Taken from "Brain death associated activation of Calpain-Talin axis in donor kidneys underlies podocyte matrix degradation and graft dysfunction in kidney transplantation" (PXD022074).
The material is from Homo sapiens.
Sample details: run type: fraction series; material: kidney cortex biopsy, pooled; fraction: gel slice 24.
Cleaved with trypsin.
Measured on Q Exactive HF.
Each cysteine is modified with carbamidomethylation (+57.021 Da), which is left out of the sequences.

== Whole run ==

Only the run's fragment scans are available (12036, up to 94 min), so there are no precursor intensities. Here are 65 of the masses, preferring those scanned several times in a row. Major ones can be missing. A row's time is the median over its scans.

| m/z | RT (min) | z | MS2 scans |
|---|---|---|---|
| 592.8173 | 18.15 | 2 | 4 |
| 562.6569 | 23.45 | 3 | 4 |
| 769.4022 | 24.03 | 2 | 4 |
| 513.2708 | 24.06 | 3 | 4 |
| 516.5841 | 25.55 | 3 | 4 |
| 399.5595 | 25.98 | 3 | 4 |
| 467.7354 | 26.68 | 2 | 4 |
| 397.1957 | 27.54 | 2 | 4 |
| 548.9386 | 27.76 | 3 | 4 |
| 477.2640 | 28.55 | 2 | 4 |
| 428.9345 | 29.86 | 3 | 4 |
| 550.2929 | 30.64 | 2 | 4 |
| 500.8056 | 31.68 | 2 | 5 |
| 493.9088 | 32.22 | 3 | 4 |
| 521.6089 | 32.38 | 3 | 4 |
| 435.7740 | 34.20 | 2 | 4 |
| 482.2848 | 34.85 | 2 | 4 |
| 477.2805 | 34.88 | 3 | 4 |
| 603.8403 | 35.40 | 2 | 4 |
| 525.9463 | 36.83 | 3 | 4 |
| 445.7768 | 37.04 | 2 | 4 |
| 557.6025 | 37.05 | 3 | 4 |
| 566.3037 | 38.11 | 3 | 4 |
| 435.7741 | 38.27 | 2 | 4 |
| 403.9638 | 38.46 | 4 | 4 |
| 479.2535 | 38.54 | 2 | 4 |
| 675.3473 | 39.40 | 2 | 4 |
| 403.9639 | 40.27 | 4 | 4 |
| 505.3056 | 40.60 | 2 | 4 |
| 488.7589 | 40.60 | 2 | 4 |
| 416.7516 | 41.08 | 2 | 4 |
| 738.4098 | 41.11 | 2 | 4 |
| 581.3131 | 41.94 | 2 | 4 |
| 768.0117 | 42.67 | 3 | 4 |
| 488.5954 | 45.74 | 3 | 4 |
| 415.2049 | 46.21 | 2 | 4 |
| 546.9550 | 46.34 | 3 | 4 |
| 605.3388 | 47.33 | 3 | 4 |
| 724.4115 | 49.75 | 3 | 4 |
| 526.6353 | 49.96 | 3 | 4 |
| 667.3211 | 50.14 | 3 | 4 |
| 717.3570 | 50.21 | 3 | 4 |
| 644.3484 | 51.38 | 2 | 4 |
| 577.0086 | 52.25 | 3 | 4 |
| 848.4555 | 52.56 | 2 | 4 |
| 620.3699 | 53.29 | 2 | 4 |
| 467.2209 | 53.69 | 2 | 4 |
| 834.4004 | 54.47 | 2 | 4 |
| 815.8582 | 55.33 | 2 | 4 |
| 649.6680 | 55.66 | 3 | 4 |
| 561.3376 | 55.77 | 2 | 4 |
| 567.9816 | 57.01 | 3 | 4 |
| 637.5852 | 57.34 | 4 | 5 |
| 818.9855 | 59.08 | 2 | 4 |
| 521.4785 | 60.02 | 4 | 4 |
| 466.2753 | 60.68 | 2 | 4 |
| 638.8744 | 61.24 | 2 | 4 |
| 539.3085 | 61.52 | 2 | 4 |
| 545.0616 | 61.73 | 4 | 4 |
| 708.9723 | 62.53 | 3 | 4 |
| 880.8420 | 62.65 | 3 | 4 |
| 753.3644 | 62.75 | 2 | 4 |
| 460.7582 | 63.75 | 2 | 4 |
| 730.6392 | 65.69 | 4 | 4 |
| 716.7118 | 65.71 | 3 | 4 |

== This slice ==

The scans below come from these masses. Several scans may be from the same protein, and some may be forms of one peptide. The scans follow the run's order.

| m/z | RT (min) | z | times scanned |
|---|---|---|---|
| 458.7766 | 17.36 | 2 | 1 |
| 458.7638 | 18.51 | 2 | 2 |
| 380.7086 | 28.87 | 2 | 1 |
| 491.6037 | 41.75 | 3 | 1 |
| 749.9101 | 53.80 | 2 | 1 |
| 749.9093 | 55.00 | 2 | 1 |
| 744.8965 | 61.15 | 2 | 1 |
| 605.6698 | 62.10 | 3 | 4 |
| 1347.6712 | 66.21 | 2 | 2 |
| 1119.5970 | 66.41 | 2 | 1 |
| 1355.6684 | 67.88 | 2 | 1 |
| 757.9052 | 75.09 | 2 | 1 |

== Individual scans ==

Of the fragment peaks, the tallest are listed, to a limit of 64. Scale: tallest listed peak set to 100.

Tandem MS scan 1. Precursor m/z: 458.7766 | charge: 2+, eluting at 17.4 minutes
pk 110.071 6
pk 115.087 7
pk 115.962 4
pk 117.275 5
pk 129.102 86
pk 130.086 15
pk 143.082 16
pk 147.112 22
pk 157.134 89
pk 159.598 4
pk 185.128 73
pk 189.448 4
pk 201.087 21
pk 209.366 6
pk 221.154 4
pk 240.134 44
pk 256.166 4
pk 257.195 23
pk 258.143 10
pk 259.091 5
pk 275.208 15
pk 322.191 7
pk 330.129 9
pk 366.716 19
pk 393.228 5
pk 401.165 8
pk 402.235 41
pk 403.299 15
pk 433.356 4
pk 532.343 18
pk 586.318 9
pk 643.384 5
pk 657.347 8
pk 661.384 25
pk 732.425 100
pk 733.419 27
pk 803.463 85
Hits:
1. IAAEEKKK (99%)
From: ATP synthase F(0) complex subunit e, mitochondrial (ATP5ME, P56385)
Peak annotations:
pk 110.071 6 (n/a)
pk 115.087 7 (internal-AA-CO)
pk 115.962 4 (n/a)
pk 117.275 5 (n/a)
pk 129.102 86 (y1-H2O)
pk 130.086 15 (y1-NH3)
pk 143.082 16 (internal-AA)
pk 147.112 22 (y1)
pk 157.134 89 (a2)
pk 159.598 4 (n/a)
pk 185.128 73 (b2)
pk 189.448 4 (n/a)
pk 201.087 21 (internal-AE)
pk 209.366 6 (n/a)
pk 221.154 4 (n/a)
pk 240.134 44 (internal-EK-H2O)
pk 256.166 4 (b3)
pk 257.195 23 (y2-H2O)
pk 258.143 10 (internal-EK)
pk 259.091 5 (internal-EE)
pk 275.208 15 (y2)
pk 322.191 7 (y5-H2O²⁺)
pk 330.129 9 (internal-AEE)
pk 366.716 19 (y6²⁺)
pk 393.228 5 (y7-H2O²⁺)
pk 401.165 8 (internal-AAEE)
pk 402.235 41 (y7²⁺)
pk 403.299 15 (y3)
pk 433.356 4 (n/a)
pk 532.343 18 (y4)
pk 586.318 9 (n/a)
pk 643.384 5 (n/a)
pk 657.347 8 (n/a)
pk 661.384 25 (y5)
pk 732.425 100 (y6)
pk 733.419 27 (n/a)
pk 803.463 85 (y7)

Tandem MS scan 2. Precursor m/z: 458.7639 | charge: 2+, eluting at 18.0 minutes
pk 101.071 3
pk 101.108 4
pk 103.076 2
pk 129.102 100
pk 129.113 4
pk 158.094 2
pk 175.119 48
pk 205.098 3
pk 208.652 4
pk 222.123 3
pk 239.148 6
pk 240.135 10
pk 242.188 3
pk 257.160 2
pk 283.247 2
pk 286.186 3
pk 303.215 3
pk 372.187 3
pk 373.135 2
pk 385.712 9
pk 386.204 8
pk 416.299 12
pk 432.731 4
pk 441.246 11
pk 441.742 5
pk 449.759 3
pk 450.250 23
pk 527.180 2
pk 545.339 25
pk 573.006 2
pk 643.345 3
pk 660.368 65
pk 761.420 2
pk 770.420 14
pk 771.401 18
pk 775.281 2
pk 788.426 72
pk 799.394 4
Hits:
1. KQDELKR (99%)
From: ATP synthase F(0) complex subunit e, mitochondrial (ATP5ME, P56385) (or a close relative)
Peak annotations:
pk 101.071 3 (Imm-Q)
pk 101.108 4 (a1)
pk 103.076 2 (n/a)
pk 129.102 100 (n/a)
pk 129.113 4 (Imm-R)
pk 158.094 2 (y1-NH3)
pk 175.119 48 (y1)
pk 205.098 3 (n/a)
pk 208.652 4 (n/a)
pk 222.123 3 (n/a)
pk 239.148 6 (b2-H2O)
pk 240.135 10 (b2-NH3)
pk 242.188 3 (internal-LK)
pk 257.160 2 (b2)
pk 283.247 2 (n/a)
pk 286.186 3 (y2-NH3)
pk 303.215 3 (y2)
pk 372.187 3 (b3)
pk 373.135 2 (internal-QDE)
pk 385.712 9 (y6-H2O²⁺)
pk 386.204 8 (y6-NH3²⁺)
pk 416.299 12 (y3)
pk 432.731 4 (n/a)
pk 441.246 11 (n/a)
pk 441.742 5 (n/a)
pk 449.759 3 (precursor-H2O²⁺)
pk 450.250 23 (precursor-NH3²⁺)
pk 527.180 2 (n/a)
pk 545.339 25 (y4)
pk 573.006 2 (n/a)
pk 643.345 3 (y5-NH3)
pk 660.368 65 (y5)
pk 761.420 2 (n/a)
pk 770.420 14 (y6-H2O)
pk 771.401 18 (y6-NH3)
pk 775.281 2 (n/a)
pk 788.426 72 (y6)
pk 799.394 4 (n/a)

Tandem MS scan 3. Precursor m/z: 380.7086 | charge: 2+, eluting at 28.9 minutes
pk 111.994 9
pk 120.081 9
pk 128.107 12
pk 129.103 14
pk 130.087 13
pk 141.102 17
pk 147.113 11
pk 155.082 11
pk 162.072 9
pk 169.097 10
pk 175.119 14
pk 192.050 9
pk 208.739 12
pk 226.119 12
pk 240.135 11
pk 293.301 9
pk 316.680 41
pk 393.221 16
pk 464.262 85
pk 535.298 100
Hits:
1. AGPAAAFR (99%)
From: Transmembrane protein 256 (TMEM256, Q8N2U0)
Peak annotations:
pk 111.994 9 (n/a)
pk 120.081 9 (Imm-F)
pk 128.107 12 (n/a)
pk 129.103 14 (n/a)
pk 130.087 13 (n/a)
pk 141.102 17 (internal-PA-CO)
pk 147.113 11 (n/a)
pk 155.082 11 (internal-GP)
pk 162.072 9 (n/a)
pk 169.097 10 (internal-PA)
pk 175.119 14 (y1)
pk 192.050 9 (n/a)
pk 208.739 12 (n/a)
pk 226.119 12 (b3)
pk 240.135 11 (internal-PAA)
pk 293.301 9 (n/a)
pk 316.680 41 (y6²⁺)
pk 393.221 16 (y3)
pk 464.262 85 (y4)
pk 535.298 100 (y5)

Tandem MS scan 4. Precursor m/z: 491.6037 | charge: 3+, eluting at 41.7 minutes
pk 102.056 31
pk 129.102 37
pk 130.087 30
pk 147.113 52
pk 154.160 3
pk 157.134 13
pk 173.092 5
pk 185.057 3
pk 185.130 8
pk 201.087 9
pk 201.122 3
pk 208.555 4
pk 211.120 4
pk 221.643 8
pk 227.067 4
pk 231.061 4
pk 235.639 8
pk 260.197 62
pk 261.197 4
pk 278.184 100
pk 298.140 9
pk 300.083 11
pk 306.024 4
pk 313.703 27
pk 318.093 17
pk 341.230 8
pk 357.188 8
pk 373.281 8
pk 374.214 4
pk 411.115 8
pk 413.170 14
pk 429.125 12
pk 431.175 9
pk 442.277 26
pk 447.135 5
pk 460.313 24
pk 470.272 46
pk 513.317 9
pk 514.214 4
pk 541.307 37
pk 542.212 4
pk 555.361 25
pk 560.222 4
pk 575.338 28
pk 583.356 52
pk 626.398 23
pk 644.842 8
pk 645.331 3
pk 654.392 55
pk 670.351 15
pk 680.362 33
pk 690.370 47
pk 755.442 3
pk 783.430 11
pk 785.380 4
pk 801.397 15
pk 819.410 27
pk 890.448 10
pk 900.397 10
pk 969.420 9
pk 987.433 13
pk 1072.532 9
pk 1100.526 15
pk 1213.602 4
Hits:
1. IARELAEDDSILK (99%)
From: ATP synthase F(0) complex subunit e, mitochondrial (ATP5ME, P56385)
Peak annotations:
pk 102.056 31 (Imm-E)
pk 129.102 37 (y1-H2O)
pk 130.087 30 (y1-NH3)
pk 147.113 52 (y1)
pk 154.160 3 (n/a)
pk 157.134 13 (a2)
pk 173.092 5 (internal-AE-CO)
pk 185.057 3 (n/a)
pk 185.130 8 (b2)
pk 201.087 9 (internal-AE)
pk 201.122 3 (internal-SI)
pk 208.555 4 (n/a)
pk 211.120 4 (n/a)
pk 221.643 8 (n/a)
pk 227.067 4 (n/a)
pk 231.061 4 (internal-DD)
pk 235.639 8 (b4²⁺)
pk 260.197 62 (y2)
pk 261.197 4 (n/a)
pk 278.184 100 (n/a)
pk 298.140 9 (n/a)
pk 300.083 11 (internal-DDS-H2O)
pk 306.024 4 (n/a)
pk 313.703 27 (n/a)
pk 318.093 17 (internal-DDS)
pk 341.230 8 (b3)
pk 357.188 8 (internal-ARE)
pk 373.281 8 (y3)
pk 374.214 4 (n/a)
pk 411.115 8 (n/a)
pk 413.170 14 (n/a)
pk 429.125 12 (n/a)
pk 431.175 9 (internal-DDSI)
pk 442.277 26 (a4)
pk 447.135 5 (internal-EDDS)
pk 460.313 24 (y4)
pk 470.272 46 (b4)
pk 513.317 9 (n/a)
pk 514.214 4 (n/a)
pk 541.307 37 (n/a)
pk 542.212 4 (n/a)
pk 555.361 25 (a5)
pk 560.222 4 (n/a)
pk 575.338 28 (y5)
pk 583.356 52 (b5)
pk 626.398 23 (a6)
pk 644.842 8 (y11²⁺)
pk 645.331 3 (n/a)
pk 654.392 55 (b6)
pk 670.351 15 (n/a)
pk 680.362 33 (y12²⁺)
pk 690.370 47 (y6)
pk 755.442 3 (a7)
pk 783.430 11 (b7)
pk 785.380 4 (n/a)
pk 801.397 15 (y7-H2O)
pk 819.410 27 (y7)
pk 890.448 10 (y8)
pk 900.397 10 (n/a)
pk 969.420 9 (n/a)
pk 987.433 13 (n/a)
pk 1072.532 9 (a10)
pk 1100.526 15 (b10)
pk 1213.602 4 (b11)

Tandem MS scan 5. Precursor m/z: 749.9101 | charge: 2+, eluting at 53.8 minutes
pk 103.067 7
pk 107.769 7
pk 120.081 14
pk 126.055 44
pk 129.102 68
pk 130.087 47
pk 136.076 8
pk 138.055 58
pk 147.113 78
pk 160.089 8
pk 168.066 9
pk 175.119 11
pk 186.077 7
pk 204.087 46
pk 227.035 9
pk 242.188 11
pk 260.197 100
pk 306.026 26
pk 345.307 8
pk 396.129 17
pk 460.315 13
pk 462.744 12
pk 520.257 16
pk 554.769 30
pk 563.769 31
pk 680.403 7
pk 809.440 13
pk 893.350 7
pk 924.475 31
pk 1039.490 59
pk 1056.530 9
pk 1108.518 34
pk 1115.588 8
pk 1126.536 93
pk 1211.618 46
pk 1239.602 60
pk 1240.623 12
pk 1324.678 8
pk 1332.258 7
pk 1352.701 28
Hits: none found

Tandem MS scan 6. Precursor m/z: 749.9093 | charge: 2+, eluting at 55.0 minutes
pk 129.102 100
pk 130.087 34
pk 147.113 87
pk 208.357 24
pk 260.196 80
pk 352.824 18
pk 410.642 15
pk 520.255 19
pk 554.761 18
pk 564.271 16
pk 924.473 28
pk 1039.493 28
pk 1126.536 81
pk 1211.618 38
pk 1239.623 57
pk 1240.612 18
Hits:
1. (+26)-IARELAEDDSILK (30%)
2. something unlisted (70%)
From: ATP synthase F(0) complex subunit e, mitochondrial (ATP5ME, P56385), if the peptide is right
Peak annotations:
pk 129.102 100 (y1-H2O)
pk 130.087 34 (y1-NH3)
pk 147.113 87 (y1)
pk 208.357 24 (n/a)
pk 260.196 80 (y2)
pk 352.824 18 (n/a)
pk 410.642 15 (n/a)
pk 520.255 19 (b9²⁺)
pk 554.761 18 (b10-H2O²⁺)
pk 564.271 16 (n/a)
pk 924.473 28 (b8)
pk 1039.493 28 (b9)
pk 1126.536 81 (b10)
pk 1211.618 38 (a11)
pk 1239.623 57 (b11)
pk 1240.612 18 (n/a)

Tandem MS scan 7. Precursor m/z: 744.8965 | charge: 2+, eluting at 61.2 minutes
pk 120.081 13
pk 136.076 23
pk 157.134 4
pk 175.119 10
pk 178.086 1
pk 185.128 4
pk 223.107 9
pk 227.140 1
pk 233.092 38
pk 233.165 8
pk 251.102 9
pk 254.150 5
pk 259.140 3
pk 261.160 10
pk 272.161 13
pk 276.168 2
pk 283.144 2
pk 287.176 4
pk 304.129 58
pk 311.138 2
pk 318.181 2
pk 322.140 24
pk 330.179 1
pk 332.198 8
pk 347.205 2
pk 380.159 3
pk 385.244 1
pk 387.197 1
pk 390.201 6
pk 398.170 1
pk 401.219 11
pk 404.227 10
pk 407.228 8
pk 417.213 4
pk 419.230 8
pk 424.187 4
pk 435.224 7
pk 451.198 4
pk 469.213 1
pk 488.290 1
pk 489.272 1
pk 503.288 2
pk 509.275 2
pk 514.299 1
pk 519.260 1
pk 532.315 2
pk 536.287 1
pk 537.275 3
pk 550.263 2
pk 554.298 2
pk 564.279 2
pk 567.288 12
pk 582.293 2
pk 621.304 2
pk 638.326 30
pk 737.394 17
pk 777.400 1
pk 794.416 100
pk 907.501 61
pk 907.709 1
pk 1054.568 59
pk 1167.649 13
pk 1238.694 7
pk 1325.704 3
Hits:
1. YSALFLGVAYGATR (99%)
From: ATP synthase F(0) complex subunit e, mitochondrial (ATP5ME, P56385)
Peak annotations:
pk 120.081 13 (Imm-F)
pk 136.076 23 (Imm-Y)
pk 157.134 4 (internal-AL-CO)
pk 175.119 10 (y1)
pk 178.086 1 (n/a)
pk 185.128 4 (internal-AL)
pk 223.107 9 (a2)
pk 227.140 1 (n/a)
pk 233.092 38 (b2-H2O)
pk 233.165 8 (internal-LF-CO)
pk 251.102 9 (b2)
pk 254.150 5 (internal-SAL-H2O)
pk 259.140 3 (y2-NH3)
pk 261.160 10 (internal-LF)
pk 272.161 13 (internal-SAL)
pk 276.168 2 (y2)
pk 283.144 2 (n/a)
pk 287.176 4 (n/a)
pk 304.129 58 (b3-H2O)
pk 311.138 2 (n/a)
pk 318.181 2 (internal-FLG)
pk 322.140 24 (b3)
pk 330.179 1 (y3-NH3)
pk 332.198 8 (internal-ALF)
pk 347.205 2 (y3)
pk 380.159 3 (n/a)
pk 385.244 1 (n/a)
pk 387.197 1 (y4-NH3)
pk 390.201 6 (n/a)
pk 398.170 1 (n/a)
pk 401.219 11 (n/a)
pk 404.227 10 (y4)
pk 407.228 8 (a4)
pk 417.213 4 (b4-H2O)
pk 419.230 8 (internal-SALF)
pk 424.187 4 (n/a)
pk 435.224 7 (b4)
pk 451.198 4 (n/a)
pk 469.213 1 (n/a)
pk 488.290 1 (n/a)
pk 489.272 1 (n/a)
pk 503.288 2 (n/a)
pk 509.275 2 (n/a)
pk 514.299 1 (n/a)
pk 519.260 1 (n/a)
pk 532.315 2 (n/a)
pk 536.287 1 (n/a)
pk 537.275 3 (n/a)
pk 550.263 2 (y5-NH3)
pk 554.298 2 (a5)
pk 564.279 2 (b5-H2O)
pk 567.288 12 (y5)
pk 582.293 2 (b5)
pk 621.304 2 (y6-NH3)
pk 638.326 30 (y6)
pk 737.394 17 (y7)
pk 777.400 1 (n/a)
pk 794.416 100 (y8)
pk 907.501 61 (y9)
pk 907.709 1 (n/a)
pk 1054.568 59 (y10)
pk 1167.649 13 (y11)
pk 1238.694 7 (y12)
pk 1325.704 3 (n/a)

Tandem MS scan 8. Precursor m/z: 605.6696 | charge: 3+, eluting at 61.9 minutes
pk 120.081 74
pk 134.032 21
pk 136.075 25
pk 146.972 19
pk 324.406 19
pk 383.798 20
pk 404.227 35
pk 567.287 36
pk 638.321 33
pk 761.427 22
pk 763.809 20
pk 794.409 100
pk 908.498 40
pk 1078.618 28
Compared with scan 7, the neutral mass is about 326.21 Da heavier. Shared peaks include that scan's y4, y5, y6 and y8. Shifted by that mass: that scan's b4 to 761.43 (b7 here), b5 to 908.50 (b8 here).
Hits:
1. LGRYSALFLGVAYGATR (90%)
From: ATP synthase F(0) complex subunit e, mitochondrial (ATP5ME, P56385)
Peak annotations:
pk 120.081 74 (Imm-F)
pk 134.032 21 (n/a)
pk 136.075 25 (Imm-Y)
pk 146.972 19 (n/a)
pk 324.406 19 (n/a)
pk 383.798 20 (n/a)
pk 404.227 35 (y4)
pk 567.287 36 (y5)
pk 638.321 33 (y6)
pk 761.427 22 (b7)
pk 763.809 20 (n/a)
pk 794.409 100 (y8)
pk 908.498 40 (b8)
pk 1078.618 28 (b10)

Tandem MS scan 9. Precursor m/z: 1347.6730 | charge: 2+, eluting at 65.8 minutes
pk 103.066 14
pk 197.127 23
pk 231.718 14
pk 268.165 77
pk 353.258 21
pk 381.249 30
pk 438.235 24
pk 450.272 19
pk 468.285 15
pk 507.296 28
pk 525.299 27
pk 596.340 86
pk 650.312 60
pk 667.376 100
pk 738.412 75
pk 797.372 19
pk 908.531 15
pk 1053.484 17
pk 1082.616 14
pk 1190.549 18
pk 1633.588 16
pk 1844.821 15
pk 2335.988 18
Hits:
1. (+26)-LGALSGAAALGFASYGAHGAQFPDAYGK (90%)
From: Transmembrane protein 256 (TMEM256, Q8N2U0)
Peak annotations:
pk 103.066 14 (n/a)
pk 197.127 23 (b2)
pk 231.718 14 (n/a)
pk 268.165 77 (b3)
pk 353.258 21 (n/a)
pk 381.249 30 (b4)
pk 438.235 24 (y4)
pk 450.272 19 (b5-H2O)
pk 468.285 15 (b5)
pk 507.296 28 (b6-H2O)
pk 525.299 27 (b6)
pk 596.340 86 (b7)
pk 650.312 60 (y6)
pk 667.376 100 (b8)
pk 738.412 75 (b9)
pk 797.372 19 (y7)
pk 908.531 15 (b11)
pk 1053.484 17 (y10)
pk 1082.616 14 (n/a)
pk 1190.549 18 (y11)
pk 1633.588 16 (n/a)
pk 1844.821 15 (n/a)
pk 2335.988 18 (n/a)

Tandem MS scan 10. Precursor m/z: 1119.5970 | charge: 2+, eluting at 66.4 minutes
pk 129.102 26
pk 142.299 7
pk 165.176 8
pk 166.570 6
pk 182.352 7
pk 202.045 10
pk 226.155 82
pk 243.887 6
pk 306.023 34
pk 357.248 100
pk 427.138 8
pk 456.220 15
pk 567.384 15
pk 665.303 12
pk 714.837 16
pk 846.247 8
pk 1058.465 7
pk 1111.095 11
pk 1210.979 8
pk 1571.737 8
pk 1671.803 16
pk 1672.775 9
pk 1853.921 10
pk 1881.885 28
Hits:
1. (+26)-RGTDECAIESIAVAATPIPKL (35%)
2. something unlisted (65%)
From: Dipeptidyl peptidase 1 (CTSC, P53634), if the peptide is right
Peak annotations:
pk 129.102 26 (n/a)
pk 142.299 7 (n/a)
pk 165.176 8 (n/a)
pk 166.570 6 (n/a)
pk 182.352 7 (n/a)
pk 202.045 10 (n/a)
pk 226.155 82 (internal-PK)
pk 243.887 6 (n/a)
pk 306.023 34 (n/a)
pk 357.248 100 (y3)
pk 427.138 8 (n/a)
pk 456.220 15 (b4)
pk 567.384 15 (y5)
pk 665.303 12 (b12²⁺)
pk 714.837 16 (b13²⁺)
pk 846.247 8 (n/a)
pk 1058.465 7 (b9)
pk 1111.095 11 (precursor-NH3²⁺)
pk 1210.979 8 (n/a)
pk 1571.737 8 (n/a)
pk 1671.803 16 (b16)
pk 1672.775 9 (n/a)
pk 1853.921 10 (n/a)
pk 1881.885 28 (n/a)

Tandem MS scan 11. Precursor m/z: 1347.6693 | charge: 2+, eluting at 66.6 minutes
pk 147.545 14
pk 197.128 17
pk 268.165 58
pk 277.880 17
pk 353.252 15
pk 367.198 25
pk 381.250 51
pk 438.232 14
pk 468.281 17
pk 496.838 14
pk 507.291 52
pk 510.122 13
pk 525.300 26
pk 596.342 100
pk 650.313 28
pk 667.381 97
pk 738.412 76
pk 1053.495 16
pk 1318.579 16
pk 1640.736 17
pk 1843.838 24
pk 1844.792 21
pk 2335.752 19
Hits:
1. (+26)-LGALSGAAALGFASYGAHGAQFPDAYGK (40%)
2. something unlisted (60%)
From: Transmembrane protein 256 (TMEM256, Q8N2U0), if the peptide is right
Peak annotations:
pk 147.545 14 (n/a)
pk 197.128 17 (b2)
pk 268.165 58 (b3)
pk 277.880 17 (n/a)
pk 353.252 15 (a4)
pk 367.198 25 (y3)
pk 381.250 51 (b4)
pk 438.232 14 (y4)
pk 468.281 17 (b5)
pk 496.838 14 (n/a)
pk 507.291 52 (b6-H2O)
pk 510.122 13 (n/a)
pk 525.300 26 (b6)
pk 596.342 100 (b7)
pk 650.313 28 (y6)
pk 667.381 97 (b8)
pk 738.412 76 (b9)
pk 1053.495 16 (y10)
pk 1318.579 16 (n/a)
pk 1640.736 17 (n/a)
pk 1843.838 24 (y18)
pk 1844.792 21 (n/a)
pk 2335.752 19 (n/a)

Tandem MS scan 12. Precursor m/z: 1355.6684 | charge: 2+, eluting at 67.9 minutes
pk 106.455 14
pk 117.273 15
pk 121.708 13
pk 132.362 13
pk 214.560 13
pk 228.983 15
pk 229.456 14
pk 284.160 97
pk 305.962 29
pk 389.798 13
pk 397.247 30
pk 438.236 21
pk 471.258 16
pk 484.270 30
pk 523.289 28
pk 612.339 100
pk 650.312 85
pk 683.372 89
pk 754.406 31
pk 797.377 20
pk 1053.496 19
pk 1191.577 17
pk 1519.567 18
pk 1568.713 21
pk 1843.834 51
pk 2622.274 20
Hits:
1. (ac)-LGALSGAAALGFASYGAHGAQFPDAYGK (40%)
2. something unlisted (60%)
From: Transmembrane protein 256 (TMEM256, Q8N2U0), if the peptide is right
Peak annotations:
pk 106.455 14 (n/a)
pk 117.273 15 (n/a)
pk 121.708 13 (n/a)
pk 132.362 13 (n/a)
pk 214.560 13 (n/a)
pk 228.983 15 (n/a)
pk 229.456 14 (n/a)
pk 284.160 97 (b3)
pk 305.962 29 (n/a)
pk 389.798 13 (n/a)
pk 397.247 30 (b4)
pk 438.236 21 (y4)
pk 471.258 16 (n/a)
pk 484.270 30 (b5)
pk 523.289 28 (b6-H2O)
pk 612.339 100 (b7)
pk 650.312 85 (y6)
pk 683.372 89 (b8)
pk 754.406 31 (b9)
pk 797.377 20 (y7)
pk 1053.496 19 (y10)
pk 1191.577 17 (n/a)
pk 1519.567 18 (n/a)
pk 1568.713 21 (y15)
pk 1843.834 51 (y18)
pk 2622.274 20 (n/a)

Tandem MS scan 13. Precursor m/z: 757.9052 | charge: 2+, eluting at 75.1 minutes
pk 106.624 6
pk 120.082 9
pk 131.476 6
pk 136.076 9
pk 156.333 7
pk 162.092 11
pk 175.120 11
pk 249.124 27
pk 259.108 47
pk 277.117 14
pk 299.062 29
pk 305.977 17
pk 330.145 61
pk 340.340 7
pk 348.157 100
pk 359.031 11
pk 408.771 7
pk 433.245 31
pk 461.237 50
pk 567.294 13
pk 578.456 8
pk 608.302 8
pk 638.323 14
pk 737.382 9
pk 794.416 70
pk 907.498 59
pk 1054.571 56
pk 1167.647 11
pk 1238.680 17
Relative to scan 7, this peptide measures about 26.02 Da heavier. Shared peaks include scan 7's y5, y6, y7, y8, y9, y10, y11 and y12. Moved by the same mass: that scan's b2 to 277.12, b3 to 348.16, b4 to 461.24, b5 to 608.30.
Hits:
1. (+26)-YSALFLGVAYGATR (90%)
From: ATP synthase F(0) complex subunit e, mitochondrial (ATP5ME, P56385)
Peak annotations:
pk 106.624 6 (n/a)
pk 120.082 9 (Imm-F)
pk 131.476 6 (n/a)
pk 136.076 9 (Imm-Y)
pk 156.333 7 (n/a)
pk 162.092 11 (a1)
pk 175.120 11 (y1)
pk 249.124 27 (a2)
pk 259.108 47 (b2-H2O)
pk 277.117 14 (b2)
pk 299.062 29 (n/a)
pk 305.977 17 (n/a)
pk 330.145 61 (b3-H2O)
pk 340.340 7 (n/a)
pk 348.157 100 (b3)
pk 359.031 11 (n/a)
pk 408.771 7 (n/a)
pk 433.245 31 (a4)
pk 461.237 50 (b4)
pk 567.294 13 (y5)
pk 578.456 8 (n/a)
pk 608.302 8 (b5)
pk 638.323 14 (y6)
pk 737.382 9 (y7)
pk 794.416 70 (y8)
pk 907.498 59 (y9)
pk 1054.571 56 (y10)
pk 1167.647 11 (y11)
pk 1238.680 17 (y12)

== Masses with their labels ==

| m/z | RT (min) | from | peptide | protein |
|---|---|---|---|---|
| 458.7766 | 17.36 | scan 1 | IAAEEKKK | ATP5ME |
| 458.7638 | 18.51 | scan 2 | KQDELKR | ATP5ME (or a close relative) |
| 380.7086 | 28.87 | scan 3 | AGPAAAFR | TMEM256 |
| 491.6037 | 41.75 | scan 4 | IARELAEDDSILK | ATP5ME |
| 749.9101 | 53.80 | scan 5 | unknown | - |
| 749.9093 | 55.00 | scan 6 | (+26)-IARELAEDDSILK (only a guess) | ATP5ME, if the peptide is right |
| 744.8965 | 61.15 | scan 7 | YSALFLGVAYGATR | ATP5ME |
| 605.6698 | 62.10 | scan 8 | LGRYSALFLGVAYGATR | ATP5ME |
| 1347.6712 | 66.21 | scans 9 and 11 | (+26)-LGALSGAAALGFASYGAHGAQFPDAYGK | TMEM256 |
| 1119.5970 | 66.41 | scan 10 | (+26)-RGTDECAIESIAVAATPIPKL (only a guess) | CTSC, if the peptide is right |
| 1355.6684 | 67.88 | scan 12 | (ac)-LGALSGAAALGFASYGAHGAQFPDAYGK (only a guess) | TMEM256, if the peptide is right |
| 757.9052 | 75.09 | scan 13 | (+26)-YSALFLGVAYGATR | ATP5ME |

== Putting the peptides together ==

- Scans 1, 2, 4, 7, 8 and 13: 5 peptides of ATP synthase F(0) complex subunit e, mitochondrial (ATP5ME, P56385). These scans cover residues 13-29 and 43-69 of its 69 residues. 1 of the peptides could also come from a close relative. Scan 6 may belong here too.
- Scans 3 and 9: 2 peptides of Transmembrane protein 256 (TMEM256, Q8N2U0). These scans cover residues 2-9 and 11-38 of its 113 residues. Scans 11 and 12 may belong here too.